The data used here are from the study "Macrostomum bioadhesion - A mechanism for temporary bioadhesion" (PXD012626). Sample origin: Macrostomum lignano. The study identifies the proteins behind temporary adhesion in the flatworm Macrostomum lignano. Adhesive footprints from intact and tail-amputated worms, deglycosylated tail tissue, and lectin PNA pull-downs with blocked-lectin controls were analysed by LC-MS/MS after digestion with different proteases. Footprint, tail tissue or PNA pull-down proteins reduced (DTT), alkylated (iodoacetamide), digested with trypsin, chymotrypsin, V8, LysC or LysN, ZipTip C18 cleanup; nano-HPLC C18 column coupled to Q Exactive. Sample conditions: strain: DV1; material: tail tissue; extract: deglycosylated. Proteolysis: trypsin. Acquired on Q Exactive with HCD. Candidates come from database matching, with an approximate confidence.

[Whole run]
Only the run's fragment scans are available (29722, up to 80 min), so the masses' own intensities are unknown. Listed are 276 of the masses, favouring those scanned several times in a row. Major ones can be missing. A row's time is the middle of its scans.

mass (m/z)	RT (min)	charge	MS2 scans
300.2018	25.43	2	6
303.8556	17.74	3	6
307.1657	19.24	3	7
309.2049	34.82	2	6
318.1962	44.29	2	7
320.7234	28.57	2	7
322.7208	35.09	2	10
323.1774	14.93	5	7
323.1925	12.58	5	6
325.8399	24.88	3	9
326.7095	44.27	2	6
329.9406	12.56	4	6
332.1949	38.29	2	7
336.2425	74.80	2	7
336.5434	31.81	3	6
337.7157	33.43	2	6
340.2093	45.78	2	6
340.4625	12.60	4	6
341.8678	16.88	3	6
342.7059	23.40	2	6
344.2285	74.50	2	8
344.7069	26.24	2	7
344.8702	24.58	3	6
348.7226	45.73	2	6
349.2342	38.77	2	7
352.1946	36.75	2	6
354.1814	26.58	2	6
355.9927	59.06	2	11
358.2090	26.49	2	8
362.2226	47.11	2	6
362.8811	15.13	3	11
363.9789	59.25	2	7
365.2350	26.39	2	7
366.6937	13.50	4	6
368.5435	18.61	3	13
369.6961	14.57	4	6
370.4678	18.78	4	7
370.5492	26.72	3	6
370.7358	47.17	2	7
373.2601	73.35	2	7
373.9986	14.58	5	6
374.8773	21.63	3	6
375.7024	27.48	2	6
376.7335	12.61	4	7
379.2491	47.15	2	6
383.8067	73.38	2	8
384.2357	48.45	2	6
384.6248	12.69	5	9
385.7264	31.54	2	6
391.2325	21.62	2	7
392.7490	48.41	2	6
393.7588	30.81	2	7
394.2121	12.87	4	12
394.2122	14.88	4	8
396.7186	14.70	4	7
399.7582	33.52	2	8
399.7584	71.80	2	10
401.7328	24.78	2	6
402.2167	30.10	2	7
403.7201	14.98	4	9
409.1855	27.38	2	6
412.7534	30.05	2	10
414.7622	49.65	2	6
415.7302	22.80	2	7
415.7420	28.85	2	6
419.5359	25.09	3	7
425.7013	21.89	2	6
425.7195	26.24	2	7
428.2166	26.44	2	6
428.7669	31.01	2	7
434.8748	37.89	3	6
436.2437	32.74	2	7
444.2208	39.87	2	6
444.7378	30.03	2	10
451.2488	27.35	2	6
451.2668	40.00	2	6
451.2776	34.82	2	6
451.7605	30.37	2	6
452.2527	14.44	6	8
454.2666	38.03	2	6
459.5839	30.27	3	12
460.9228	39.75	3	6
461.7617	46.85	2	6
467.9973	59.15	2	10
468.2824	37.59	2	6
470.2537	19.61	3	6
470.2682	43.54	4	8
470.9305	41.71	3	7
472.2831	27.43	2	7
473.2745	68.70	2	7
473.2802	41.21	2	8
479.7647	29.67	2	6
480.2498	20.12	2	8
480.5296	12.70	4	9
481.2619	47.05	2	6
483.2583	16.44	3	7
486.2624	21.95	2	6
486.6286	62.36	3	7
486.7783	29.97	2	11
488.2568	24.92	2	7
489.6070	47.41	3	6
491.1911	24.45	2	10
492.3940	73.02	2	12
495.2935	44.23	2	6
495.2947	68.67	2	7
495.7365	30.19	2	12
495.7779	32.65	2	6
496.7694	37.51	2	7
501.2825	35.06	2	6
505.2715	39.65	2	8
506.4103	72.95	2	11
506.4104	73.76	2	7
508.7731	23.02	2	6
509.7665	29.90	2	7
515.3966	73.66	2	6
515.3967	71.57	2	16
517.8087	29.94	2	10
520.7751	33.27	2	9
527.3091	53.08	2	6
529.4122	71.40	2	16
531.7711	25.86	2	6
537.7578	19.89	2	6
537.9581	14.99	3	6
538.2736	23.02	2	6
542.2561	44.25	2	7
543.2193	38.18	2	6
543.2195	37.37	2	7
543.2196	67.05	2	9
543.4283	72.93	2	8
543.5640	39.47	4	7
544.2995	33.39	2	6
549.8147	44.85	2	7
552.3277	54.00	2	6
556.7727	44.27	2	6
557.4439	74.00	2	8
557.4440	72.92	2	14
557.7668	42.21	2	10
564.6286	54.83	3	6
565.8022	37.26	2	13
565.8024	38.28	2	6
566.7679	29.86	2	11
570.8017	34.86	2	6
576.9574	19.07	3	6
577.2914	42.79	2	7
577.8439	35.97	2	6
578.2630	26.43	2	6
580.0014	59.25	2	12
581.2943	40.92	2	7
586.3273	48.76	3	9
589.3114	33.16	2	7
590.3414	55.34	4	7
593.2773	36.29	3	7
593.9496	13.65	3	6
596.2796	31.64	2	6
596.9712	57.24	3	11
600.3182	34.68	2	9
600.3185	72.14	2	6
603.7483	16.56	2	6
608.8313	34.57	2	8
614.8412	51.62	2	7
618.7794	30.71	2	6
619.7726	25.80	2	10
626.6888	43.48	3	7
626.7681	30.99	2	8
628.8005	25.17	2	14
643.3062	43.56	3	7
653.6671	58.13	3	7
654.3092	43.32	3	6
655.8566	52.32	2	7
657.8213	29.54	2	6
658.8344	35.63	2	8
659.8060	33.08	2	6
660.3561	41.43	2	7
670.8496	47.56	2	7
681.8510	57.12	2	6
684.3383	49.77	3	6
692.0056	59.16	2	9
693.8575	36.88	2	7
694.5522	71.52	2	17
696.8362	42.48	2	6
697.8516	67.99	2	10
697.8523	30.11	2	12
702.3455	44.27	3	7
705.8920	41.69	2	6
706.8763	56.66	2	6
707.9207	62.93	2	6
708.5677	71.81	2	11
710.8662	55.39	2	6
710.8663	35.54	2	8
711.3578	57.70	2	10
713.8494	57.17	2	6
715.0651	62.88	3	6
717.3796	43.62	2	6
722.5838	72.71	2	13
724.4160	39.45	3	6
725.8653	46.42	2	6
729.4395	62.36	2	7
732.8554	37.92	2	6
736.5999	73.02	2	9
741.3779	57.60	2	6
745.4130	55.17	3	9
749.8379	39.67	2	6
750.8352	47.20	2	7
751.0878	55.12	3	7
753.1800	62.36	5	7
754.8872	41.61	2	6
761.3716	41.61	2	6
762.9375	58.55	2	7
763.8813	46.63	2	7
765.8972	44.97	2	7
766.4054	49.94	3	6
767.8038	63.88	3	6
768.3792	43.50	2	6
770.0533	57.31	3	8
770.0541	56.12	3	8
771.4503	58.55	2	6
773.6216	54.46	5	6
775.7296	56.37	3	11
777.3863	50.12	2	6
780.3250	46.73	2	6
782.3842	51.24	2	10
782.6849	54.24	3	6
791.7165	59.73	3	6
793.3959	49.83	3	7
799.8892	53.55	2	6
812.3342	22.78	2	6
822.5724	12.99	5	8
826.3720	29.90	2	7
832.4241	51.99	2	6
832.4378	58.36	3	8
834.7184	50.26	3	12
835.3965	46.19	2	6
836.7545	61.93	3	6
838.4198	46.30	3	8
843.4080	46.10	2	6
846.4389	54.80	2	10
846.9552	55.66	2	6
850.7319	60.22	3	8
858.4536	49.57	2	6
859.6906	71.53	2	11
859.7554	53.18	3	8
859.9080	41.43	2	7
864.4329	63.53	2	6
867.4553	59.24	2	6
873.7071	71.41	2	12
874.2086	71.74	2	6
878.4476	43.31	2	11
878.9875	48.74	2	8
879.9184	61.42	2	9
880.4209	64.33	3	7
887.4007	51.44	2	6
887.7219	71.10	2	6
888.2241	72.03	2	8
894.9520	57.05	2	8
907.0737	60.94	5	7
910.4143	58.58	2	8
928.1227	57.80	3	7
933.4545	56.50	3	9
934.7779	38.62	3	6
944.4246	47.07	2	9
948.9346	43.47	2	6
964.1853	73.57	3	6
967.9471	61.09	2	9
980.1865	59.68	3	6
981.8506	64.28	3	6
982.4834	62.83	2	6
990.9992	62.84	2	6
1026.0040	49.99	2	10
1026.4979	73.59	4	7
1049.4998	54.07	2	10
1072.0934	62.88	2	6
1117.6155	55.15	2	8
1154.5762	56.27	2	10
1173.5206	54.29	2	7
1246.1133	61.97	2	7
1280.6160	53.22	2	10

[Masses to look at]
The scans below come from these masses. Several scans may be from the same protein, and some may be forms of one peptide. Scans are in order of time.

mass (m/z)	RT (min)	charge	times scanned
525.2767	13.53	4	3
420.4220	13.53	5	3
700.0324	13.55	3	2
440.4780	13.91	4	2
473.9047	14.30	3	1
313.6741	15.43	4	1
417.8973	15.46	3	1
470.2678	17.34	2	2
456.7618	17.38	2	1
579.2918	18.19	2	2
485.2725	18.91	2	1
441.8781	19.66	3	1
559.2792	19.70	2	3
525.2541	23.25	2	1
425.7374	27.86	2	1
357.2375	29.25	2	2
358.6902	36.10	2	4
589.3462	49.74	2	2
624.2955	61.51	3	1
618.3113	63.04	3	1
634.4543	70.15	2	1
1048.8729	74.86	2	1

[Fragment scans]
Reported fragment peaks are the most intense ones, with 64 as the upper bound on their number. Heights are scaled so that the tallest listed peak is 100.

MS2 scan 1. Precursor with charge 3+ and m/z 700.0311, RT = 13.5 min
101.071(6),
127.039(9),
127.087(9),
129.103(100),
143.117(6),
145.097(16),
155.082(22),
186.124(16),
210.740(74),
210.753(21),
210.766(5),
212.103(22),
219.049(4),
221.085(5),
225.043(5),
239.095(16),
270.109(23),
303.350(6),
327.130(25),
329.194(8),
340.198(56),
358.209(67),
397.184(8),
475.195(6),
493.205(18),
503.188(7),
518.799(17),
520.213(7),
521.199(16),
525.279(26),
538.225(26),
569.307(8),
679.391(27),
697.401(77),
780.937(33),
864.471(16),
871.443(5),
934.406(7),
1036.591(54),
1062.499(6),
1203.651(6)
Proposed peptides:
- PGDGPNPGGGGAKPGGKPGGKPGGK (high, 90%)
From: Sm domain-containing protein (BOX15_Mlig018409g1, A0A267E5M1)
Identified fragments:
101.071(6) (?),
127.039(9) (?),
127.087(9) (a2),
129.103(100) (y1-H2O),
143.117(6) (?),
145.097(16) (?),
155.082(22) (b2),
186.124(16) (y2-H2O),
210.740(74) (?),
210.753(21) (?),
210.766(5) (?),
212.103(22) (int. PN),
219.049(4) (?),
221.085(5) (?),
225.043(5) (?),
239.095(16) (?),
270.109(23) (b3),
303.350(6) (?),
327.130(25) (b4),
329.194(8) (?),
340.198(56) (y4-H2O),
358.209(67) (y4),
397.184(8) (int. PGGGGA),
475.195(6) (?),
493.205(18) (?),
503.188(7) (?),
518.799(17) (y12++),
520.213(7) (b6-H2O),
521.199(16) (b6-NH3),
525.279(26) (?),
538.225(26) (b6),
569.307(8) (?),
679.391(27) (?),
697.401(77) (y8),
780.937(33) (y19++),
864.471(16) (?),
871.443(5) (?),
934.406(7) (b12),
1036.591(54) (y12),
1062.499(6) (b13),
1203.651(6) (?)

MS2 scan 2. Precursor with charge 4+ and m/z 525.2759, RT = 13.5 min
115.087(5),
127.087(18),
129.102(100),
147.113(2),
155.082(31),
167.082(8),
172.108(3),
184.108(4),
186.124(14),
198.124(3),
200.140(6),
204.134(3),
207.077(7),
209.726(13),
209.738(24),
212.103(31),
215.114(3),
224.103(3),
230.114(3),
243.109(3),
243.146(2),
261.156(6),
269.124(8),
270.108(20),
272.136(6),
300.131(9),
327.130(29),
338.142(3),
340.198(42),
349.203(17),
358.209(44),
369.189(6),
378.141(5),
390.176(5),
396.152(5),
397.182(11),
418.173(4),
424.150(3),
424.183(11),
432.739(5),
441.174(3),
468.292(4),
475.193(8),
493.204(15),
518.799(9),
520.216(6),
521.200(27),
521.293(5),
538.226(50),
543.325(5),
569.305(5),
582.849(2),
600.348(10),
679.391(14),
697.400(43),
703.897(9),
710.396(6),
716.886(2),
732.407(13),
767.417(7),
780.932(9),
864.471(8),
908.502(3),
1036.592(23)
Same neutral mass as scan 1, at another charge and at about the same time. Recurring here: scan 1's b3, b4, b6, y4, y8, y12, y12++ and y19++.
Proposed peptides:
- PGDGPNPGGGGAKPGGKPGGKPGGK (very high, 99%)
From: Sm domain-containing protein (BOX15_Mlig018409g1, A0A267E5M1)
Identified fragments:
115.087(5) (?),
127.087(18) (a2),
129.102(100) (y1-H2O),
147.113(2) (y1),
155.082(31) (b2),
167.082(8) (?),
172.108(3) (?),
184.108(4) (int. PN-CO),
186.124(14) (y2-H2O),
198.124(3) (?),
200.140(6) (int. AK),
204.134(3) (y2),
207.077(7) (?),
209.726(13) (?),
209.738(24) (?),
212.103(31) (int. PN),
215.114(3) (?),
224.103(3) (?),
230.114(3) (?),
243.109(3) (int. GGGA),
243.146(2) (y3-H2O),
261.156(6) (y3),
269.124(8) (int. GPN),
270.108(20) (b3),
272.136(6) (?),
300.131(9) (?),
327.130(29) (b4),
338.142(3) (?),
340.198(42) (y4-H2O),
349.203(17) (y8++),
358.209(44) (y4),
369.189(6) (?),
378.141(5) (?),
390.176(5) (?),
396.152(5) (?),
397.182(11) (int. PGGGGA),
418.173(4) (?),
424.150(3) (?),
424.183(11) (b5),
432.739(5) (?),
441.174(3) (?),
468.292(4) (?),
475.193(8) (?),
493.204(15) (?),
518.799(9) (y12++),
520.216(6) (b6-H2O),
521.200(27) (b6-NH3),
521.293(5) (?),
538.226(50) (b6),
543.325(5) (y6),
569.305(5) (?),
582.849(2) (y13++),
600.348(10) (y7),
679.391(14) (?),
697.400(43) (y8),
703.897(9) (y17++),
710.396(6) (?),
716.886(2) (?),
732.407(13) (y18++),
767.417(7) (?),
780.932(9) (y19++),
864.471(8) (?),
908.502(3) (?),
1036.592(23) (y12)

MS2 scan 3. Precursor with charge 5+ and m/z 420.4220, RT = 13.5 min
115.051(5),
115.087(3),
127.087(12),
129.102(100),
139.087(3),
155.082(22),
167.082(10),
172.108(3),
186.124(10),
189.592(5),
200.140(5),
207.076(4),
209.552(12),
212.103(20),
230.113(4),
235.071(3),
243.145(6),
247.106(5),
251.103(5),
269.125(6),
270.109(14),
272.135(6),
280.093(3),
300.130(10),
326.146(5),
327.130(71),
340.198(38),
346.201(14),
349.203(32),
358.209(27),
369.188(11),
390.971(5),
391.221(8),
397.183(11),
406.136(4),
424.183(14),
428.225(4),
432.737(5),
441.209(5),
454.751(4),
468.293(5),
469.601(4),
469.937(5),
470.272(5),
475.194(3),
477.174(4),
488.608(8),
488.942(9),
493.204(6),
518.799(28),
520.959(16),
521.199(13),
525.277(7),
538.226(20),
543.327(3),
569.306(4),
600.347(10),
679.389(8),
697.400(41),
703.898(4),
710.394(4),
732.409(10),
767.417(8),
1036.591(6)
Same neutral mass as scan 2, in a different charge state and at about the same time. Recurring here: that scan's y6, y7, y8, y8++, y12, y12++, y17++ and y18++.
Proposed peptides:
- PGDGPNPGGGGAKPGGKPGGKPGGK (very high, 99%)
From: Sm domain-containing protein (BOX15_Mlig018409g1, A0A267E5M1)
Identified fragments:
115.051(5) (int. GG),
115.087(3) (?),
127.087(12) (a2),
129.102(100) (y1-H2O),
139.087(3) (?),
155.082(22) (b2),
167.082(10) (?),
172.108(3) (?),
186.124(10) (y2-H2O),
189.592(5) (?),
200.140(5) (int. AK),
207.076(4) (?),
209.552(12) (?),
212.103(20) (int. PN),
230.113(4) (?),
235.071(3) (?),
243.145(6) (y3-H2O),
247.106(5) (?),
251.103(5) (?),
269.125(6) (int. GPN),
270.109(14) (b3),
272.135(6) (?),
280.093(3) (?),
300.130(10) (?),
326.146(5) (int. NPGG),
327.130(71) (b4),
340.198(38) (y4-H2O),
346.201(14) (y12+++),
349.203(32) (y8++),
358.209(27) (y4),
369.188(11) (?),
390.971(5) (?),
391.221(8) (?),
397.183(11) (int. PGGGGA),
406.136(4) (?),
424.183(14) (b5),
428.225(4) (?),
432.737(5) (?),
441.209(5) (?),
454.751(4) (?),
468.293(5) (?),
469.601(4) (y17+++),
469.937(5) (y17+++ isotope),
470.272(5) (y11++),
475.194(3) (?),
477.174(4) (?),
488.608(8) (y18+++),
488.942(9) (y18+++ isotope),
493.204(6) (?),
518.799(28) (y12++),
520.959(16) (y19+++),
521.199(13) (b6-NH3),
525.277(7) (p++++),
538.226(20) (b6),
543.327(3) (y6),
569.306(4) (?),
600.347(10) (y7),
679.389(8) (?),
697.400(41) (y8),
703.898(4) (y17++),
710.394(4) (?),
732.409(10) (y18++),
767.417(8) (?),
1036.591(6) (y12)

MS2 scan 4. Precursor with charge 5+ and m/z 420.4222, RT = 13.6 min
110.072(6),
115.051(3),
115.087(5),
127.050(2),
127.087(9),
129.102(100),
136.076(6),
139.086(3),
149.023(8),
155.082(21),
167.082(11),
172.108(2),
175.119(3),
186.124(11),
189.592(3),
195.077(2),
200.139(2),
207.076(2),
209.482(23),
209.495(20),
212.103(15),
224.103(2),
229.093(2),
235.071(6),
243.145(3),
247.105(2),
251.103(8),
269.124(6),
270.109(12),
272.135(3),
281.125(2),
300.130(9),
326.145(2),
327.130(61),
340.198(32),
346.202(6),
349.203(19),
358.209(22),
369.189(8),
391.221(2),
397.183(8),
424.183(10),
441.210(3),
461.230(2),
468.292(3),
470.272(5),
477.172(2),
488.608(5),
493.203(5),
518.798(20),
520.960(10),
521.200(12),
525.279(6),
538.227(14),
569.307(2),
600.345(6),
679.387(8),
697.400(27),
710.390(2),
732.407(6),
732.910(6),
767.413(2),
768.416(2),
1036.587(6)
The same neutral mass as scan 2, at another charge and at about the same time. Recurring here: scan 2's b6, y4, y7, y8, y8++, y12, y12++ and y18++.
Proposed peptides:
- PGDGPNPGGGGAKPGGKPGGKPGGK (high, 90%)
From: Sm domain-containing protein (BOX15_Mlig018409g1, A0A267E5M1)
Identified fragments:
110.072(6) (?),
115.051(3) (int. GG),
115.087(5) (?),
127.050(2) (?),
127.087(9) (a2),
129.102(100) (y1-H2O),
136.076(6) (?),
139.086(3) (?),
149.023(8) (?),
155.082(21) (b2),
167.082(11) (?),
172.108(2) (?),
175.119(3) (?),
186.124(11) (y2-H2O),
189.592(3) (?),
195.077(2) (?),
200.139(2) (int. AK),
207.076(2) (?),
209.482(23) (?),
209.495(20) (?),
212.103(15) (int. PN),
224.103(2) (?),
229.093(2) (int. GGGG),
235.071(6) (?),
243.145(3) (y3-H2O),
247.105(2) (?),
251.103(8) (?),
269.124(6) (int. GPN),
270.109(12) (b3),
272.135(3) (?),
281.125(2) (?),
300.130(9) (?),
326.145(2) (int. NPGG),
327.130(61) (b4),
340.198(32) (y4-H2O),
346.202(6) (y12+++),
349.203(19) (y8++),
358.209(22) (y4),
369.189(8) (?),
391.221(2) (?),
397.183(8) (int. PGGGGA),
424.183(10) (b5),
441.210(3) (?),
461.230(2) (?),
468.292(3) (?),
470.272(5) (y11++),
477.172(2) (?),
488.608(5) (y18+++),
493.203(5) (?),
518.798(20) (y12++),
520.960(10) (y19+++),
521.200(12) (b6-NH3),
525.279(6) (p++++),
538.227(14) (b6),
569.307(2) (?),
600.345(6) (y7),
679.387(8) (?),
697.400(27) (y8),
710.390(2) (?),
732.407(6) (y18++),
732.910(6) (y18++ isotope),
767.413(2) (?),
768.416(2) (?),
1036.587(6) (y12)

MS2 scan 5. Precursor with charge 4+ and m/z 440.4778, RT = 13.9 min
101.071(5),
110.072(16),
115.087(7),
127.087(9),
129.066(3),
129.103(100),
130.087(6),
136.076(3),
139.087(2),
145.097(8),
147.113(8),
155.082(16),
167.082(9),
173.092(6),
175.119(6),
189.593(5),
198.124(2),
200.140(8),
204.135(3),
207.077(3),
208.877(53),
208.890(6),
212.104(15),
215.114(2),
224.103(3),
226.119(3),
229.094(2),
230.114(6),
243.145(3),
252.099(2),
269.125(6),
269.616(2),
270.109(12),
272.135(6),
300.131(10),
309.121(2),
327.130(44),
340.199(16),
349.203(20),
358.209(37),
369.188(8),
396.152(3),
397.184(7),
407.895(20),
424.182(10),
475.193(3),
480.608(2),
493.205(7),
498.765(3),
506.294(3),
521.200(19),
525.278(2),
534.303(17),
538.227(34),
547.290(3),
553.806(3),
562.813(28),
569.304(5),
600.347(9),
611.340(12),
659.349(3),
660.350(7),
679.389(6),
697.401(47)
Compared with scan 1, the neutral mass is about 339.19 Da lighter. The peaks in common include scan 1's b2, b3, b4, b6, y4 and y8. Moved by the same mass, divided by the ion's charge: that scan's y12++ to 349.203 (y8++ here), y19++ to 611.340 (y15++ here).
Proposed peptides:
- PGDGPNPGGGGAKPGGKPGGK (very high, 99%)
From: Sm domain-containing protein (BOX15_Mlig018409g1, A0A267E5M1)
Identified fragments:
101.071(5) (int. GA-CO),
110.072(16) (?),
115.087(7) (?),
127.087(9) (a2),
129.066(3) (int. GA),
129.103(100) (y1-H2O),
130.087(6) (y1-NH3),
136.076(3) (?),
139.087(2) (?),
145.097(8) (?),
147.113(8) (y1),
155.082(16) (b2),
167.082(9) (?),
173.092(6) (?),
175.119(6) (?),
189.593(5) (?),
198.124(2) (?),
200.140(8) (int. AK),
204.135(3) (y2),
207.077(3) (?),
208.877(53) (?),
208.890(6) (?),
212.104(15) (int. PN),
215.114(2) (?),
224.103(3) (?),
226.119(3) (?),
229.094(2) (int. GGGG),
230.114(6) (?),
243.145(3) (y3-H2O),
252.099(2) (b3-H2O),
269.125(6) (int. GPN),
269.616(2) (?),
270.109(12) (b3),
272.135(6) (?),
300.131(10) (?),
309.121(2) (b4-H2O),
327.130(44) (b4),
340.199(16) (y4-H2O),
349.203(20) (y8++),
358.209(37) (y4),
369.188(8) (?),
396.152(3) (?),
397.184(7) (int. PGGGGA),
407.895(20) (y15+++),
424.182(10) (b5),
475.193(3) (?),
480.608(2) (?),
493.205(7) (?),
498.765(3) (?),
506.294(3) (?),
521.200(19) (b6-NH3),
525.278(2) (?),
534.303(17) (y13++),
538.227(34) (b6),
547.290(3) (?),
553.806(3) (?),
562.813(28) (y14++),
569.304(5) (?),
600.347(9) (y7),
611.340(12) (y15++),
659.349(3) (?),
660.350(7) (?),
679.389(6) (?),
697.401(47) (y8)

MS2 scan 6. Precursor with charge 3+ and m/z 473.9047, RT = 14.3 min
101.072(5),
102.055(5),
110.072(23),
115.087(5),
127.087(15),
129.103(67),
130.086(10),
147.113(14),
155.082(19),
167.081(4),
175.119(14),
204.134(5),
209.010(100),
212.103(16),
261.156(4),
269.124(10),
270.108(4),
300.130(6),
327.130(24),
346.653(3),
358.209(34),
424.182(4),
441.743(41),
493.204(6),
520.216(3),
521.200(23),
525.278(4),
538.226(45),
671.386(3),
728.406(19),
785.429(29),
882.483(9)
Against scan 5, this peptide measures about 339.19 Da lighter. The peaks in common include scan 5's b2, b3, b4, b5, b6, y1, y2 and y4. Moved by the same mass, divided by the ion's charge: that scan's y7 to 261.156 (y3 here), y15++ to 441.743 (y11++ here).
Proposed peptides:
- PGDGPNPGGGGAKPGGK (very high, 99%)
From: Sm domain-containing protein (BOX15_Mlig018409g1, A0A267E5M1)
Identified fragments:
101.072(5) (?),
102.055(5) (?),
110.072(23) (?),
115.087(5) (?),
127.087(15) (a2),
129.103(67) (y1-H2O),
130.086(10) (y1-NH3),
147.113(14) (y1),
155.082(19) (b2),
167.081(4) (?),
175.119(14) (?),
204.134(5) (y2),
209.010(100) (?),
212.103(16) (int. PN),
261.156(4) (y3),
269.124(10) (int. GPN),
270.108(4) (b3),
300.130(6) (?),
327.130(24) (b4),
346.653(3) (?),
358.209(34) (y4),
424.182(4) (b5),
441.743(41) (y11++),
493.204(6) (?),
520.216(3) (b6-H2O),
521.200(23) (b6-NH3),
525.278(4) (?),
538.226(45) (b6),
671.386(3) (y8),
728.406(19) (y9),
785.429(29) (y10),
882.483(9) (y11)

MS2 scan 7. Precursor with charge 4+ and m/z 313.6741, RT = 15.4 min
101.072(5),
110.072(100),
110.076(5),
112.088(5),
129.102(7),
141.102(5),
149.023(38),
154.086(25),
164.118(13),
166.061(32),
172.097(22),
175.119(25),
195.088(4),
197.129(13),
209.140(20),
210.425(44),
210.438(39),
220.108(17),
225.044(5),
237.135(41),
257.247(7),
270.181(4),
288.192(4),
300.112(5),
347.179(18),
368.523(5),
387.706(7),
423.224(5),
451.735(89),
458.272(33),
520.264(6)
Proposed peptides:
- LVHGAC(cam)RPVSR (very high, 99%)
From: Uncharacterized protein (BOX15_Mlig016097g2, A0A267E6R9)
Identified fragments:
101.072(5) (?),
110.072(100) (imm. H),
110.076(5) (?),
112.088(5) (imm. R-NH3),
129.102(7) (?),
141.102(5) (?),
149.023(38) (?),
154.086(25) (?),
164.118(13) (?),
166.061(32) (?),
172.097(22) (?),
175.119(25) (y1),
195.088(4) (int. HG),
197.129(13) (int. PV),
209.140(20) (int. VH-CO),
210.425(44) (?),
210.438(39) (?),
220.108(17) (?),
225.044(5) (?),
237.135(41) (int. VH),
257.247(7) (?),
270.181(4) (?),
288.192(4) (?),
300.112(5) (?),
347.179(18) (y9+++),
368.523(5) (?),
387.706(7) (y6++),
423.224(5) (y7++),
451.735(89) (y8++),
458.272(33) (y4),
520.264(6) (y9++)

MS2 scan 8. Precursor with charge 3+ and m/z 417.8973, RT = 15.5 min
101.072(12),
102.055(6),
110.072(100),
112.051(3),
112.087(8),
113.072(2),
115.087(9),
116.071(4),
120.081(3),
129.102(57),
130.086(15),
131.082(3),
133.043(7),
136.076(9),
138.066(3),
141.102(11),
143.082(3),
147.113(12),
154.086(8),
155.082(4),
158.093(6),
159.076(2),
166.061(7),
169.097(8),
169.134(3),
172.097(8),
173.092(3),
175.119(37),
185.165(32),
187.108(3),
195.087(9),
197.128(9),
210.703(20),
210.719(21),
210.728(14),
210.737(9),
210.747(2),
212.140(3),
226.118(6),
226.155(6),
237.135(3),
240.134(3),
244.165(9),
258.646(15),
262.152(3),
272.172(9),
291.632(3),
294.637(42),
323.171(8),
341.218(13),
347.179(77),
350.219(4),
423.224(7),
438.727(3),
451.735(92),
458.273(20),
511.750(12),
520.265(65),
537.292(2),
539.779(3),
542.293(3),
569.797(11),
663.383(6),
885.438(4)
Same neutral mass as scan 7, at another charge and at about the same time. The peaks in common include scan 7's y1, y4, y7++, y8++, y9++ and y9+++.
Proposed peptides:
- LVHGAC(cam)RPVSR (very high, 99%)
From: Uncharacterized protein (BOX15_Mlig016097g2, A0A267E6R9)
Identified fragments:
101.072(12) (?),
102.055(6) (?),
110.072(100) (imm. H),
112.051(3) (?),
112.087(8) (imm. R-NH3),
113.072(2) (?),
115.087(9) (?),
116.071(4) (?),
120.081(3) (?),
129.102(57) (?),
130.086(15) (?),
131.082(3) (?),
133.043(7) (imm. C(cam)),
136.076(9) (?),
138.066(3) (?),
141.102(11) (?),
143.082(3) (?),
147.113(12) (?),
154.086(8) (?),
155.082(4) (?),
158.093(6) (y1-NH3),
159.076(2) (?),
166.061(7) (?),
169.097(8) (int. VS-H2O),
169.134(3) (int. PV-CO),
172.097(8) (?),
173.092(3) (?),
175.119(37) (y1),
185.165(32) (a2),
187.108(3) (int. VS),
195.087(9) (int. HG),
197.128(9) (int. PV),
210.703(20) (?),
210.719(21) (?),
210.728(14) (?),
210.737(9) (?),
210.747(2) (?),
212.140(3) (?),
226.118(6) (?),
226.155(6) (?),
237.135(3) (int. VH),
240.134(3) (?),
244.165(9) (?),
258.646(15) (?),
262.152(3) (y2),
272.172(9) (?),
291.632(3) (?),
294.637(42) (?),
323.171(8) (?),
341.218(13) (?),
347.179(77) (y9+++),
350.219(4) (b3),
423.224(7) (y7++),
438.727(3) (?),
451.735(92) (y8++),
458.273(20) (y4),
511.750(12) (y9-NH3++),
520.265(65) (y9++),
537.292(2) (?),
539.779(3) (?),
542.293(3) (?),
569.797(11) (y10++),
663.383(6) (?),
885.438(4) (y8-NH3)

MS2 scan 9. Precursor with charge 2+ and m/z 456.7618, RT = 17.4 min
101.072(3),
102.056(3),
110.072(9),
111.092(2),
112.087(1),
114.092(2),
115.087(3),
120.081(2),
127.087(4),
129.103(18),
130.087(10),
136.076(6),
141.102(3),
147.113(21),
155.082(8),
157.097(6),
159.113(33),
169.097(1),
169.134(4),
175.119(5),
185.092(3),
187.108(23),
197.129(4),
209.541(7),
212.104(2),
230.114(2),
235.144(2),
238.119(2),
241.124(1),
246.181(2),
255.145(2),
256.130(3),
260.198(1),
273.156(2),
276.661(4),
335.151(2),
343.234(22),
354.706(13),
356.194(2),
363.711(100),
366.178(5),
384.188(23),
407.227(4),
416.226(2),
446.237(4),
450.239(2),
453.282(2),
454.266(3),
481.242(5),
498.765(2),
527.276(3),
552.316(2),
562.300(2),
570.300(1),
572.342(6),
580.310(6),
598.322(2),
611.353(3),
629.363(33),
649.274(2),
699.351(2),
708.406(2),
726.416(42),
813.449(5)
Proposed peptides:
- VSPGTQPVK (very high, 99%)
From: a variant or close relative of Ras-related protein Rab-1A (BOX15_Mlig021038g1, A0A267G7T7)
Identified fragments:
101.072(3) (imm. Q),
102.056(3) (?),
110.072(9) (?),
111.092(2) (?),
112.087(1) (?),
114.092(2) (?),
115.087(3) (?),
120.081(2) (?),
127.087(4) (int. PG-CO),
129.103(18) (y1-H2O),
130.087(10) (y1-NH3),
136.076(6) (?),
141.102(3) (?),
147.113(21) (y1),
155.082(8) (int. PG),
157.097(6) (int. SP-CO),
159.113(33) (a2),
169.097(1) (b2-H2O),
169.134(4) (int. PV-CO),
175.119(5) (?),
185.092(3) (int. SP),
187.108(23) (b2),
197.129(4) (int. PV),
209.541(7) (?),
212.104(2) (int. TQ-H2O),
230.114(2) (int. TQ),
235.144(2) (?),
238.119(2) (int. PGT-H2O),
241.124(1) (?),
246.181(2) (y2),
255.145(2) (?),
256.130(3) (int. PGT),
260.198(1) (?),
273.156(2) (?),
276.661(4) (?),
335.151(2) (?),
343.234(22) (y3),
354.706(13) (y7-H2O++),
356.194(2) (?),
363.711(100) (y7++),
366.178(5) (?),
384.188(23) (int. PGTQ),
407.227(4) (y8++),
416.226(2) (?),
446.237(4) (?),
450.239(2) (?),
453.282(2) (y4-H2O),
454.266(3) (y4-NH3),
481.242(5) (int. PGTQP),
498.765(2) (?),
527.276(3) (?),
552.316(2) (?),
562.300(2) (?),
570.300(1) (?),
572.342(6) (y5),
580.310(6) (int. PGTQPV),
598.322(2) (?),
611.353(3) (y6-H2O),
629.363(33) (y6),
649.274(2) (?),
699.351(2) (?),
708.406(2) (y7-H2O),
726.416(42) (y7),
813.449(5) (y8)

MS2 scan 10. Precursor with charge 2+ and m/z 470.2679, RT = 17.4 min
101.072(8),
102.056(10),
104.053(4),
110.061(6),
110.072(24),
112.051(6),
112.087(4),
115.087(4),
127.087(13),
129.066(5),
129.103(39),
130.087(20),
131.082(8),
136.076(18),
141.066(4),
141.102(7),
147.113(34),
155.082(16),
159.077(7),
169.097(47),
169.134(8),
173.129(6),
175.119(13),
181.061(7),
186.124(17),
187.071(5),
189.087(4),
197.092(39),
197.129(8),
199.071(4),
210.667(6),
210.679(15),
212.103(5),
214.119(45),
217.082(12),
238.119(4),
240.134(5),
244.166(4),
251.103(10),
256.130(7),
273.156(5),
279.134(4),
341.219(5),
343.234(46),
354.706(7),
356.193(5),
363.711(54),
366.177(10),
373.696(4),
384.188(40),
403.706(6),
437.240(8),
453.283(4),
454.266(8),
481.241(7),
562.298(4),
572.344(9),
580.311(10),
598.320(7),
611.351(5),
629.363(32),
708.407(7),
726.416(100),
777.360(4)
Proposed peptides:
- VNPGTQPVK (very high, 99%)
From: a variant or close relative of Ras-related protein Rab-1A (BOX15_Mlig021038g1, A0A267G7T7)
Identified fragments:
101.072(8) (imm. Q),
102.056(10) (?),
104.053(4) (?),
110.061(6) (?),
110.072(24) (?),
112.051(6) (?),
112.087(4) (?),
115.087(4) (?),
127.087(13) (int. PG-CO),
129.066(5) (?),
129.103(39) (y1-H2O),
130.087(20) (y1-NH3),
131.082(8) (int. GT-CO),
136.076(18) (?),
141.066(4) (int. GT-H2O),
141.102(7) (?),
147.113(34) (y1),
155.082(16) (int. PG),
159.077(7) (int. GT),
169.097(47) (?),
169.134(8) (int. PV-CO),
173.129(6) (?),
175.119(13) (?),
181.061(7) (?),
186.124(17) (a2),
187.071(5) (?),
189.087(4) (?),
197.092(39) (b2-NH3),
197.129(8) (int. PV),
199.071(4) (?),
210.667(6) (?),
210.679(15) (?),
212.103(5) (int. NP),
214.119(45) (b2),
217.082(12) (?),
238.119(4) (int. PGT-H2O),
240.134(5) (?),
244.166(4) (?),
251.103(10) (?),
256.130(7) (int. PGT),
273.156(5) (?),
279.134(4) (?),
341.219(5) (?),
343.234(46) (y3),
354.706(7) (y7-H2O++),
356.193(5) (?),
363.711(54) (y7++),
366.177(10) (?),
373.696(4) (?),
384.188(40) (int. PGTQ),
403.706(6) (?),
437.240(8) (?),
453.283(4) (y4-H2O),
454.266(8) (y4-NH3),
481.241(7) (int. PGTQP),
562.298(4) (?),
572.344(9) (y5),
580.311(10) (int. PGTQPV),
598.320(7) (?),
611.351(5) (y6-H2O),
629.363(32) (y6),
708.407(7) (y7-H2O),
726.416(100) (y7),
777.360(4) (?)

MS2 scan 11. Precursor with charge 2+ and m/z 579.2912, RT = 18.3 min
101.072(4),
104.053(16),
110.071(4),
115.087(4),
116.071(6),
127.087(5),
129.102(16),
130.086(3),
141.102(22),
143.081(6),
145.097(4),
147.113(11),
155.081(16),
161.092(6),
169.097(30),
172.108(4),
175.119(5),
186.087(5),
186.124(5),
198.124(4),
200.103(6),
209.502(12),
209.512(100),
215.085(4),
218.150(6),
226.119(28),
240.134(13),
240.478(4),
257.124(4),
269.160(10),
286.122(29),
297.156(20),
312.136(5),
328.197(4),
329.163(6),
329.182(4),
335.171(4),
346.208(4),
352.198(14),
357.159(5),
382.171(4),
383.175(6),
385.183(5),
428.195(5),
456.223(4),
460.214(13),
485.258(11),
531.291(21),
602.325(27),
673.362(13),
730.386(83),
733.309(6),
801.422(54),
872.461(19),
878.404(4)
Proposed peptides:
- MGPAAGAAGQQAK (very high, 99%)
From: Ras-related protein Rab-1A (BOX15_Mlig021038g1, A0A267G7T7)
Identified fragments:
101.072(4) (imm. Q),
104.053(16) (imm. M),
110.071(4) (?),
115.087(4) (int. AA-CO),
116.071(6) (?),
127.087(5) (int. GP-CO),
129.102(16) (y1-H2O),
130.086(3) (y1-NH3),
141.102(22) (int. PA-CO),
143.081(6) (int. AA),
145.097(4) (?),
147.113(11) (y1),
155.081(16) (int. GP),
161.092(6) (?),
169.097(30) (int. PA),
172.108(4) (int. QA-CO),
175.119(5) (?),
186.087(5) (int. GQ),
186.124(5) (?),
198.124(4) (?),
200.103(6) (int. QA),
209.502(12) (?),
209.512(100) (?),
215.085(4) (?),
218.150(6) (y2),
226.119(28) (int. GPA),
240.134(13) (int. PAA),
240.478(4) (?),
257.124(4) (int. QQ),
269.160(10) (?),
286.122(29) (b3),
297.156(20) (int. GPAA),
312.136(5) (?),
328.197(4) (y3-H2O),
329.163(6) (a4),
329.182(4) (y3-NH3),
335.171(4) (?),
346.208(4) (y3),
352.198(14) (?),
357.159(5) (b4),
382.171(4) (?),
383.175(6) (?),
385.183(5) (int. AGQQ),
428.195(5) (b5),
456.223(4) (?),
460.214(13) (?),
485.258(11) (y11++),
531.291(21) (y5),
602.325(27) (y6),
673.362(13) (y7),
730.386(83) (y8),
733.309(6) (?),
801.422(54) (y9),
872.461(19) (y10),
878.404(4) (?)

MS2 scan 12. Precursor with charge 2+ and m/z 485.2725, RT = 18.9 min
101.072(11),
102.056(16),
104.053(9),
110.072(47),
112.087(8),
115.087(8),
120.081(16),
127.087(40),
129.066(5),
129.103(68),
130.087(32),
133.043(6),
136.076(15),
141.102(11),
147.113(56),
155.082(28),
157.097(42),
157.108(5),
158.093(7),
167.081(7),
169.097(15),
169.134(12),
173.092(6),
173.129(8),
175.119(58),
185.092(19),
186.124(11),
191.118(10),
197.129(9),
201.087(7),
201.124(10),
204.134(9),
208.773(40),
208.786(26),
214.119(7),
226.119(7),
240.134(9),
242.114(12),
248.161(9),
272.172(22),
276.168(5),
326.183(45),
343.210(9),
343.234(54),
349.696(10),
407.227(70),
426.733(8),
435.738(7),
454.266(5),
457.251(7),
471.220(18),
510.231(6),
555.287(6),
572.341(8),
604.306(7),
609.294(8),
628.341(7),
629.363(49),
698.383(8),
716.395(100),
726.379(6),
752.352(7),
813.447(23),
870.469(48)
Proposed peptides:
- VGPSGTQPVK (very high, 99%)
From: Ras-related protein Rab-1A (BOX15_Mlig021038g1, A0A267G7T7)
Identified fragments:
101.072(11) (imm. Q),
102.056(16) (?),
104.053(9) (?),
110.072(47) (?),
112.087(8) (?),
115.087(8) (?),
120.081(16) (?),
127.087(40) (int. GP-CO),
129.066(5) (?),
129.103(68) (a2),
130.087(32) (y1-NH3),
133.043(6) (?),
136.076(15) (?),
141.102(11) (?),
147.113(56) (y1),
155.082(28) (int. GP),
157.097(42) (b2),
157.108(5) (?),
158.093(7) (?),
167.081(7) (int. PS-H2O),
169.097(15) (?),
169.134(12) (int. PV-CO),
173.092(6) (?),
173.129(8) (?),
175.119(58) (?),
185.092(19) (int. PS),
186.124(11) (?),
191.118(10) (?),
197.129(9) (int. PV),
201.087(7) (?),
201.124(10) (?),
204.134(9) (?),
208.773(40) (?),
208.786(26) (?),
214.119(7) (?),
226.119(7) (int. QP),
240.134(9) (?),
242.114(12) (int. GPS),
248.161(9) (?),
272.172(22) (?),
276.168(5) (?),
326.183(45) (?),
343.210(9) (?),
343.234(54) (y3),
349.696(10) (y7-H2O++),
407.227(70) (y8++),
426.733(8) (y9-H2O++),
435.738(7) (y9++),
454.266(5) (y4-NH3),
457.251(7) (?),
471.220(18) (int. PSGTQ),
510.231(6) (?),
555.287(6) (?),
572.341(8) (y5),
604.306(7) (?),
609.294(8) (b7-H2O),
628.341(7) (?),
629.363(49) (y6),
698.383(8) (y7-H2O),
716.395(100) (y7),
726.379(6) (?),
752.352(7) (?),
813.447(23) (y8),
870.469(48) (y9)

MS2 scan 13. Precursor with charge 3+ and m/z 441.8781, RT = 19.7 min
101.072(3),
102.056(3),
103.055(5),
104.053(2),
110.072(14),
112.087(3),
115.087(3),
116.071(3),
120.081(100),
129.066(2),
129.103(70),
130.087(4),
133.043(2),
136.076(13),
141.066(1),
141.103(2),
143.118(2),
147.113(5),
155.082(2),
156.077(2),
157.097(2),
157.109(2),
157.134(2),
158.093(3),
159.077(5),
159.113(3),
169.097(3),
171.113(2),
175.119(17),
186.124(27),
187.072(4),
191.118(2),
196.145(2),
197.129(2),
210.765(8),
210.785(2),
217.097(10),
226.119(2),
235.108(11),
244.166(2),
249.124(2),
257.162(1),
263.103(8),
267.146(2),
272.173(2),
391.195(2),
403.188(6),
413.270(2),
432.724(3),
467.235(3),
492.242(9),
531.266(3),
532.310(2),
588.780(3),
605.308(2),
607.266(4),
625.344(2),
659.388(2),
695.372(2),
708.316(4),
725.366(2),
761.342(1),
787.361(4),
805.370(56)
Proposed peptides:
- FDAGKPTDTSER (very high, 99%)
From: N-acyl-aliphatic-L-amino acid amidohydrolase (A0A1I8GQZ1)
Identified fragments:
101.072(3) (int. AG-CO),
102.056(3) (imm. E),
103.055(5) (?),
104.053(2) (?),
110.072(14) (?),
112.087(3) (imm. R-NH3),
115.087(3) (?),
116.071(3) (?),
120.081(100) (imm. F),
129.066(2) (int. AG),
129.103(70) (?),
130.087(4) (?),
133.043(2) (?),
136.076(13) (?),
141.066(1) (?),
141.103(2) (?),
143.118(2) (?),
147.113(5) (?),
155.082(2) (?),
156.077(2) (?),
157.097(2) (?),
157.109(2) (y1-H2O),
157.134(2) (?),
158.093(3) (y1-NH3),
159.077(5) (int. DA-CO),
159.113(3) (?),
169.097(3) (?),
171.113(2) (?),
175.119(17) (y1),
186.124(27) (int. GK),
187.072(4) (int. DA),
191.118(2) (?),
196.145(2) (?),
197.129(2) (?),
210.765(8) (?),
210.785(2) (?),
217.097(10) (?),
226.119(2) (?),
235.108(11) (a2),
244.166(2) (?),
249.124(2) (?),
257.162(1) (int. AGK),
263.103(8) (b2),
267.146(2) (?),
272.173(2) (?),
391.195(2) (y3),
403.188(6) (y7++),
413.270(2) (?),
432.724(3) (?),
467.235(3) (y8++),
492.242(9) (y4),
531.266(3) (y10++),
532.310(2) (?),
588.780(3) (y11++),
605.308(2) (?),
607.266(4) (y5),
625.344(2) (?),
659.388(2) (?),
695.372(2) (?),
708.316(4) (y6),
725.366(2) (?),
761.342(1) (?),
787.361(4) (y7-H2O),
805.370(56) (y7)

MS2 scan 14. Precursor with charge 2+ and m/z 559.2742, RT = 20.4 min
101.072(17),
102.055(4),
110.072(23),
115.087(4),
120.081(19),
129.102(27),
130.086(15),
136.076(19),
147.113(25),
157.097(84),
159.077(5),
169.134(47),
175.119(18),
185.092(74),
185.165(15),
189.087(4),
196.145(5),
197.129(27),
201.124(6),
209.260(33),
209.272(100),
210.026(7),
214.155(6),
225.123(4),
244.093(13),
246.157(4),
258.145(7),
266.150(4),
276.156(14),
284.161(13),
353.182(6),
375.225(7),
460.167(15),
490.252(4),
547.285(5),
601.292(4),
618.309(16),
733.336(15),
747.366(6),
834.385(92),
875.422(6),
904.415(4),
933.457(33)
Proposed peptides:
- SPVTDQDVEK (very high, 99%)
From: Uncharacterized protein (BOX15_Mlig030722g3, A0A267FQF8)
Identified fragments:
101.072(17) (imm. Q),
102.055(4) (imm. E),
110.072(23) (?),
115.087(4) (?),
120.081(19) (?),
129.102(27) (y1-H2O),
130.086(15) (y1-NH3),
136.076(19) (?),
147.113(25) (y1),
157.097(84) (a2),
159.077(5) (?),
169.134(47) (int. PV-CO),
175.119(18) (?),
185.092(74) (b2),
185.165(15) (?),
189.087(4) (?),
196.145(5) (?),
197.129(27) (int. PV),
201.124(6) (int. VT),
209.260(33) (?),
209.272(100) (?),
210.026(7) (?),
214.155(6) (?),
225.123(4) (?),
244.093(13) (int. DQ),
246.157(4) (?),
258.145(7) (y2-H2O),
266.150(4) (b3-H2O),
276.156(14) (y2),
284.161(13) (b3),
353.182(6) (?),
375.225(7) (y3),
460.167(15) (int. TDQD),
490.252(4) (y4),
547.285(5) (?),
601.292(4) (?),
618.309(16) (y5),
733.336(15) (y6),
747.366(6) (?),
834.385(92) (y7),
875.422(6) (?),
904.415(4) (?),
933.457(33) (y8)

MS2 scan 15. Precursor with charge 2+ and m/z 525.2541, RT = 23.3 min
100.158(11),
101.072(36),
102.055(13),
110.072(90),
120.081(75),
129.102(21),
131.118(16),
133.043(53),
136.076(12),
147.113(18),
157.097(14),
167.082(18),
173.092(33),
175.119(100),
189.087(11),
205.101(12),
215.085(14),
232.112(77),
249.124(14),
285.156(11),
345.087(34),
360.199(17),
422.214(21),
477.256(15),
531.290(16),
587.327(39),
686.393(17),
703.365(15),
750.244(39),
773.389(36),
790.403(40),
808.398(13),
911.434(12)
Proposed peptides: no confident match

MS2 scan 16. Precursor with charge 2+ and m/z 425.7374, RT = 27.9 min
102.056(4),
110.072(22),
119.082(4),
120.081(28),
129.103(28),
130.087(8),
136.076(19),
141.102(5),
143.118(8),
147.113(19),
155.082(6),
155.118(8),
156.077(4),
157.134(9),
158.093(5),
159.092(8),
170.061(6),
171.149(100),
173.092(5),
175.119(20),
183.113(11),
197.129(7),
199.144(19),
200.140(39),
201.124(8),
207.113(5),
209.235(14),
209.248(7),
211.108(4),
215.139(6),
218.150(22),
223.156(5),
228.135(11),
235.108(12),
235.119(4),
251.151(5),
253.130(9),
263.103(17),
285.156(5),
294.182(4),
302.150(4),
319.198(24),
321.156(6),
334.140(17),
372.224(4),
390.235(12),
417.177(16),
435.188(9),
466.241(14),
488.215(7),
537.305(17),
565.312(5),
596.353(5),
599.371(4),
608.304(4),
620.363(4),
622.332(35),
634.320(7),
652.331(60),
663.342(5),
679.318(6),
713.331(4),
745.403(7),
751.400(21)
Proposed peptides:
- VVDFATAK (very high, 99%)
From: Ras-related protein Rab-1A (BOX15_Mlig021038g1, A0A267G7T7)
Identified fragments:
102.056(4) (?),
110.072(22) (?),
119.082(4) (?),
120.081(28) (imm. F),
129.103(28) (y1-H2O),
130.087(8) (y1-NH3),
136.076(19) (?),
141.102(5) (?),
143.118(8) (?),
147.113(19) (y1),
155.082(6) (int. AT-H2O),
155.118(8) (?),
156.077(4) (?),
157.134(9) (?),
158.093(5) (?),
159.092(8) (?),
170.061(6) (?),
171.149(100) (a2),
173.092(5) (int. AT),
175.119(20) (?),
183.113(11) (?),
197.129(7) (?),
199.144(19) (b2),
200.140(39) (y2-H2O),
201.124(8) (y2-NH3),
207.113(5) (?),
209.235(14) (?),
209.248(7) (?),
211.108(4) (?),
215.139(6) (?),
218.150(22) (y2),
223.156(5) (?),
228.135(11) (?),
235.108(12) (int. DF-CO),
235.119(4) (?),
251.151(5) (?),
253.130(9) (?),
263.103(17) (int. DF),
285.156(5) (?),
294.182(4) (?),
302.150(4) (?),
319.198(24) (y3),
321.156(6) (?),
334.140(17) (int. DFA),
372.224(4) (y4-H2O),
390.235(12) (y4),
417.177(16) (?),
435.188(9) (int. DFAT),
466.241(14) (?),
488.215(7) (?),
537.305(17) (y5),
565.312(5) (?),
596.353(5) (?),
599.371(4) (?),
608.304(4) (?),
620.363(4) (?),
622.332(35) (?),
634.320(7) (y6-H2O),
652.331(60) (y6),
663.342(5) (?),
679.318(6) (?),
713.331(4) (?),
745.403(7) (?),
751.400(21) (y7)

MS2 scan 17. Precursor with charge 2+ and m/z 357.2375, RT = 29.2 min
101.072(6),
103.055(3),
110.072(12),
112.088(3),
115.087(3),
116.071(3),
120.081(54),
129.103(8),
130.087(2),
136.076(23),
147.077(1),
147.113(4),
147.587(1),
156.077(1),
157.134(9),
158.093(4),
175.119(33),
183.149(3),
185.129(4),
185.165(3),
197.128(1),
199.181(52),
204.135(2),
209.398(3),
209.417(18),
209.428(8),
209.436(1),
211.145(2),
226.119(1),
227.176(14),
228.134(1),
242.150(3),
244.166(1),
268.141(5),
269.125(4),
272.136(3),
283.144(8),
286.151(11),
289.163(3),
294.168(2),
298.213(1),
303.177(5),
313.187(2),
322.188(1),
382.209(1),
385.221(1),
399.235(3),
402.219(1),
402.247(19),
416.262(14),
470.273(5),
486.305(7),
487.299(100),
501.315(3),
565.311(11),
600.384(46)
Proposed peptides:
- LLALAGR (high, 95%)
From: Uncharacterized protein (BOX15_Mlig004049g1, A0A267FQ23)
Identified fragments:
101.072(6) (?),
103.055(3) (?),
110.072(12) (?),
112.088(3) (imm. R-NH3),
115.087(3) (?),
116.071(3) (?),
120.081(54) (?),
129.103(8) (?),
130.087(2) (?),
136.076(23) (?),
147.077(1) (?),
147.113(4) (?),
147.587(1) (?),
156.077(1) (?),
157.134(9) (int. LA-CO),
158.093(4) (y1-NH3),
175.119(33) (y1),
183.149(3) (?),
185.129(4) (int. LA),
185.165(3) (?),
197.128(1) (?),
199.181(52) (a2),
204.135(2) (?),
209.398(3) (?),
209.417(18) (?),
209.428(8) (?),
209.436(1) (?),
211.145(2) (?),
226.119(1) (?),
227.176(14) (b2),
228.134(1) (?),
242.150(3) (int. LAG),
244.166(1) (?),
268.141(5) (?),
269.125(4) (?),
272.136(3) (?),
283.144(8) (?),
286.151(11) (y3-NH3),
289.163(3) (?),
294.168(2) (?),
298.213(1) (b3),
303.177(5) (y3),
313.187(2) (int. ALAG),
322.188(1) (?),
382.209(1) (?),
385.221(1) (?),
399.235(3) (y4-NH3),
402.219(1) (?),
402.247(19) (?),
416.262(14) (y4),
470.273(5) (y5-NH3),
486.305(7) (?),
487.299(100) (y5),
501.315(3) (?),
565.311(11) (?),
600.384(46) (y6)

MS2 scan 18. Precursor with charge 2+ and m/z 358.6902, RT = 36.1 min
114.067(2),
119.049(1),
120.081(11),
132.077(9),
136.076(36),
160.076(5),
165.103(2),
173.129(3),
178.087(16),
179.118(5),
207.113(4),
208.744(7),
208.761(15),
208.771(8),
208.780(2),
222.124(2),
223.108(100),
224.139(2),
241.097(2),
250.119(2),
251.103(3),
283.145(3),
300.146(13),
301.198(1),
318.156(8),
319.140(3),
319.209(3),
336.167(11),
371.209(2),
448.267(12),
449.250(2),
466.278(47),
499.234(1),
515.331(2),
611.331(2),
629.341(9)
Proposed peptides: unassigned

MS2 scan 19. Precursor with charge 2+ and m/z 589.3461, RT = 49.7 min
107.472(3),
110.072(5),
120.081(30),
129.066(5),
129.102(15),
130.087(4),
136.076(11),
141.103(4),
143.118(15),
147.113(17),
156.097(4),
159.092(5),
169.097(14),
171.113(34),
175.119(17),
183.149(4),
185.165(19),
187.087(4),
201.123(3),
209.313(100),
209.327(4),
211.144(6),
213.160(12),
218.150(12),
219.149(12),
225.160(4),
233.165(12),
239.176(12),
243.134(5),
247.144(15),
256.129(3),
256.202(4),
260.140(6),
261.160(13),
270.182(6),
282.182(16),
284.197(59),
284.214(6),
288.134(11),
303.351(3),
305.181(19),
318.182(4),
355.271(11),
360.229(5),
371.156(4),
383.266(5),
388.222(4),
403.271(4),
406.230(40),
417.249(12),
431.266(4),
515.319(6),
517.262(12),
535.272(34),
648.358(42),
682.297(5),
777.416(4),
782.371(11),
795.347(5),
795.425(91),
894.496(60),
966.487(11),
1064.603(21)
Proposed peptides:
- LGIVFLETSAK (very high, 99%)
From: Ras-related protein Rab-1A (BOX15_Mlig021038g1, A0A267G7T7)
Identified fragments:
107.472(3) (?),
110.072(5) (?),
120.081(30) (imm. F),
129.066(5) (?),
129.102(15) (y1-H2O),
130.087(4) (y1-NH3),
136.076(11) (?),
141.103(4) (?),
143.118(15) (a2),
147.113(17) (y1),
156.097(4) (?),
159.092(5) (?),
169.097(14) (?),
171.113(34) (b2),
175.119(17) (?),
183.149(4) (?),
185.165(19) (int. IV-CO),
187.087(4) (?),
201.123(3) (y2-NH3),
209.313(100) (?),
209.327(4) (?),
211.144(6) (?),
213.160(12) (int. IV),
218.150(12) (y2),
219.149(12) (int. VF-CO),
225.160(4) (?),
233.165(12) (int. FL-CO),
239.176(12) (?),
243.134(5) (int. LE),
247.144(15) (int. VF),
256.129(3) (?),
256.202(4) (a3),
260.140(6) (?),
261.160(13) (int. FL),
270.182(6) (int. GIV),
282.182(16) (?),
284.197(59) (b3),
284.214(6) (?),
288.134(11) (?),
303.351(3) (?),
305.181(19) (y3),
318.182(4) (?),
355.271(11) (a4),
360.229(5) (int. IVF),
371.156(4) (?),
383.266(5) (b4),
388.222(4) (y4-H2O),
403.271(4) (?),
406.230(40) (y4),
417.249(12) (int. GIVF),
431.266(4) (?),
515.319(6) (?),
517.262(12) (y5-H2O),
535.272(34) (y5),
648.358(42) (y6),
682.297(5) (?),
777.416(4) (y7-H2O),
782.371(11) (?),
795.347(5) (?),
795.425(91) (y7),
894.496(60) (y8),
966.487(11) (?),
1064.603(21) (y10)

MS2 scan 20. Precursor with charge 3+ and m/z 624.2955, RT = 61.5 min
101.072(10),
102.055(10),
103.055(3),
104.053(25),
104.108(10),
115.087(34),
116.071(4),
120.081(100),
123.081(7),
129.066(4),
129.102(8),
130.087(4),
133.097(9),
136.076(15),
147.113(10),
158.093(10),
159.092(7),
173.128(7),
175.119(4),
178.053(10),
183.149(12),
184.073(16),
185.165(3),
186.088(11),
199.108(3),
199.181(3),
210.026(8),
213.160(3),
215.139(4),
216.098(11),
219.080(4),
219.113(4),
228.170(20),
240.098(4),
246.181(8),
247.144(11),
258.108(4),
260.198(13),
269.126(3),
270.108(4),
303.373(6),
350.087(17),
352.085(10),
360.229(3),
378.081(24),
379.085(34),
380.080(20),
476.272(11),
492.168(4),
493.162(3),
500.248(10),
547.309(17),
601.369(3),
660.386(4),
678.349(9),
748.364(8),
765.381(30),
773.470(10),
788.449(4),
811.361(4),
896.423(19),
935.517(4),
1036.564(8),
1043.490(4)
Proposed peptides:
- NATNVEQAFMSMASEIK (very high, 99%)
From: Ras-related protein Rab-1A (BOX15_Mlig021038g1, A0A267G7T7)
Identified fragments:
101.072(10) (imm. Q),
102.055(10) (imm. E),
103.055(3) (?),
104.053(25) (imm. M),
104.108(10) (?),
115.087(34) (?),
116.071(4) (?),
120.081(100) (imm. F),
123.081(7) (?),
129.066(4) (?),
129.102(8) (y1-H2O),
130.087(4) (y1-NH3),
133.097(9) (?),
136.076(15) (?),
147.113(10) (y1),
158.093(10) (a2),
159.092(7) (?),
173.128(7) (?),
175.119(4) (?),
178.053(10) (?),
183.149(12) (?),
184.073(16) (?),
185.165(3) (?),
186.088(11) (b2),
199.108(3) (?),
199.181(3) (?),
210.026(8) (?),
213.160(3) (?),
215.139(4) (?),
216.098(11) (int. TN),
219.080(4) (int. MS),
219.113(4) (int. AF),
228.170(20) (?),
240.098(4) (int. EQ-H2O),
246.181(8) (?),
247.144(11) (?),
258.108(4) (int. EQ),
260.198(13) (y2),
269.126(3) (b3-H2O),
270.108(4) (b3-NH3),
303.373(6) (?),
350.087(17) (?),
352.085(10) (?),
360.229(3) (?),
378.081(24) (?),
379.085(34) (?),
380.080(20) (?),
476.272(11) (y4),
492.168(4) (?),
493.162(3) (?),
500.248(10) (b5),
547.309(17) (y5),
601.369(3) (?),
660.386(4) (?),
678.349(9) (y6),
748.364(8) (?),
765.381(30) (y7),
773.470(10) (?),
788.449(4) (?),
811.361(4) (b8-NH3),
896.423(19) (y8),
935.517(4) (?),
1036.564(8) (?),
1043.490(4) (y9)

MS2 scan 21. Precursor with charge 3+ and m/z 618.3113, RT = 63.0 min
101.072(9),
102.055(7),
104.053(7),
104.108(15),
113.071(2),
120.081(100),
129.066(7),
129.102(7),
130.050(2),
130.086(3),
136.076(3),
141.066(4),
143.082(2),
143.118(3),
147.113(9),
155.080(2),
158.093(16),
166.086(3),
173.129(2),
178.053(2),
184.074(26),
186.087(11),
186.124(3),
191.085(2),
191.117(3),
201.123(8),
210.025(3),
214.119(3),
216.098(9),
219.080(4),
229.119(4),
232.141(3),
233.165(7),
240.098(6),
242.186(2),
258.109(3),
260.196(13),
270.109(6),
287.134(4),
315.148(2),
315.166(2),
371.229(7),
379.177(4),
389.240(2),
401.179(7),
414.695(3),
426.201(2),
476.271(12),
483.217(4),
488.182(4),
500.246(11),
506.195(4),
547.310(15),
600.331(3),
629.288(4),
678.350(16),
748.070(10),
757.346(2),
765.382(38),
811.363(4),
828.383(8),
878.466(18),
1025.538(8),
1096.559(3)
Proposed peptides:
- NATNVEQAFLSMASEIK (very high, 99%)
From: a variant or close relative of Ras-related protein Rab-1A (BOX15_Mlig021038g1, A0A267G7T7)
Identified fragments:
101.072(9) (imm. Q),
102.055(7) (imm. E),
104.053(7) (imm. M),
104.108(15) (?),
113.071(2) (?),
120.081(100) (imm. F),
129.066(7) (?),
129.102(7) (y1-H2O),
130.050(2) (?),
130.086(3) (y1-NH3),
136.076(3) (?),
141.066(4) (?),
143.082(2) (?),
143.118(3) (?),
147.113(9) (y1),
155.080(2) (?),
158.093(16) (a2),
166.086(3) (?),
173.129(2) (int. LS-CO),
178.053(2) (?),
184.074(26) (?),
186.087(11) (b2),
186.124(3) (int. NV-CO),
191.085(2) (int. SM-CO),
191.117(3) (?),
201.123(8) (int. LS),
210.025(3) (?),
214.119(3) (int. NV),
216.098(9) (int. TN),
219.080(4) (int. SM),
229.119(4) (int. VE),
232.141(3) (?),
233.165(7) (?),
240.098(6) (int. EQ-H2O),
242.186(2) (y2-H2O),
258.109(3) (int. EQ),
260.196(13) (y2),
270.109(6) (b3-NH3),
287.134(4) (b3),
315.148(2) (?),
315.166(2) (int. TNV),
371.229(7) (y3-H2O),
379.177(4) (?),
389.240(2) (y3),
401.179(7) (b4),
414.695(3) (?),
426.201(2) (?),
476.271(12) (y4),
483.217(4) (b5-NH3),
488.182(4) (?),
500.246(11) (b5),
506.195(4) (?),
547.310(15) (y5),
600.331(3) (?),
629.288(4) (b6),
678.350(16) (y6),
748.070(10) (?),
757.346(2) (b7),
765.382(38) (y7),
811.363(4) (b8-NH3),
828.383(8) (b8),
878.466(18) (y8),
1025.538(8) (y9),
1096.559(3) (y10)

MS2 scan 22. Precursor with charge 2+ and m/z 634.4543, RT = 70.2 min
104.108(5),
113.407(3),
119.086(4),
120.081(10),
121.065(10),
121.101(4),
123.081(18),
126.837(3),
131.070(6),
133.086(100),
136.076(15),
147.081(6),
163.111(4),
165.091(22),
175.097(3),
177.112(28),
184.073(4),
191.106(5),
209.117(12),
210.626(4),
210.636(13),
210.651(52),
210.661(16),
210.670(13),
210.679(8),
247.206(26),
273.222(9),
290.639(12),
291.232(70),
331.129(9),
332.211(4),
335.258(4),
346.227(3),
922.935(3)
Proposed peptides: unassigned

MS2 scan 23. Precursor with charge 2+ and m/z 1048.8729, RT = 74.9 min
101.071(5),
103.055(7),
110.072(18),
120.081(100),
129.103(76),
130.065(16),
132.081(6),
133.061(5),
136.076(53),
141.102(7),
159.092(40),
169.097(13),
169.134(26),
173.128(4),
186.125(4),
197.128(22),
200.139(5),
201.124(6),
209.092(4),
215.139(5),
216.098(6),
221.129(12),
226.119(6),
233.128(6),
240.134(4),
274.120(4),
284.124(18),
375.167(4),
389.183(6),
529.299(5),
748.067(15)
Proposed peptides: unknown

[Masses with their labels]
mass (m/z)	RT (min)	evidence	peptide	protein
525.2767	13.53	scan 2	PGDGPNPGGGGAKPGGKPGGKPGGK	Sm domain-containing protein (A0A267E5M1)
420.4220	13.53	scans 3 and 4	PGDGPNPGGGGAKPGGKPGGKPGGK	Sm domain-containing protein (A0A267E5M1)
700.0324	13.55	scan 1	PGDGPNPGGGGAKPGGKPGGKPGGK	Sm domain-containing protein (A0A267E5M1)
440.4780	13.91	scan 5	PGDGPNPGGGGAKPGGKPGGK	Sm domain-containing protein (A0A267E5M1)
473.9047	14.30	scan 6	PGDGPNPGGGGAKPGGK	Sm domain-containing protein (A0A267E5M1)
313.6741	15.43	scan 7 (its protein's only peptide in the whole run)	LVHGAC(cam)RPVSR	Uncharacterized protein (A0A267E6R9) (rests on one peptide)
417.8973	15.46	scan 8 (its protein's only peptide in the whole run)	LVHGAC(cam)RPVSR	Uncharacterized protein (A0A267E6R9) (rests on one peptide)
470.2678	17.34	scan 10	VNPGTQPVK	a variant or close relative of Ras-related protein Rab-1A (A0A267G7T7)
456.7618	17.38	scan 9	VSPGTQPVK	a variant or close relative of Ras-related protein Rab-1A (A0A267G7T7)
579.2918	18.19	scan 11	MGPAAGAAGQQAK	Ras-related protein Rab-1A (A0A267G7T7)
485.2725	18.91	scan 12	VGPSGTQPVK	Ras-related protein Rab-1A (A0A267G7T7)
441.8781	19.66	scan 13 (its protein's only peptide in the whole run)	FDAGKPTDTSER	N-acyl-aliphatic-L-amino acid amidohydrolase (A0A1I8GQZ1) (rests on one peptide)
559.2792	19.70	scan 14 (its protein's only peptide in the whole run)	SPVTDQDVEK	Uncharacterized protein (A0A267FQF8) (rests on one peptide)
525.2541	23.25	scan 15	unassigned	-
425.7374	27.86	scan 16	VVDFATAK	Ras-related protein Rab-1A (A0A267G7T7)
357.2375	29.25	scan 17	LLALAGR	Uncharacterized protein (A0A267FQ23)
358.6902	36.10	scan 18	unassigned	-
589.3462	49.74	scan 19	LGIVFLETSAK	Ras-related protein Rab-1A (A0A267G7T7)
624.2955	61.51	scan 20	NATNVEQAFMSMASEIK	Ras-related protein Rab-1A (A0A267G7T7)
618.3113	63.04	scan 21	NATNVEQAFLSMASEIK	a variant or close relative of Ras-related protein Rab-1A (A0A267G7T7)
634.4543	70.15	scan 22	unassigned	-
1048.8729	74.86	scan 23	unassigned	-

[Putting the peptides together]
- Scans 1, 2, 3, 4, 5 and 6: 3 peptides of Sm domain-containing protein (BOX15_Mlig018409g1, A0A267E5M1). These scans cover residues 1-25 of its 127 residues.
- Scans 9, 10, 11, 12, 16, 19, 20 and 21: 8 peptides of Ras-related protein Rab-1A (BOX15_Mlig021038g1, A0A267G7T7) or of its close relatives.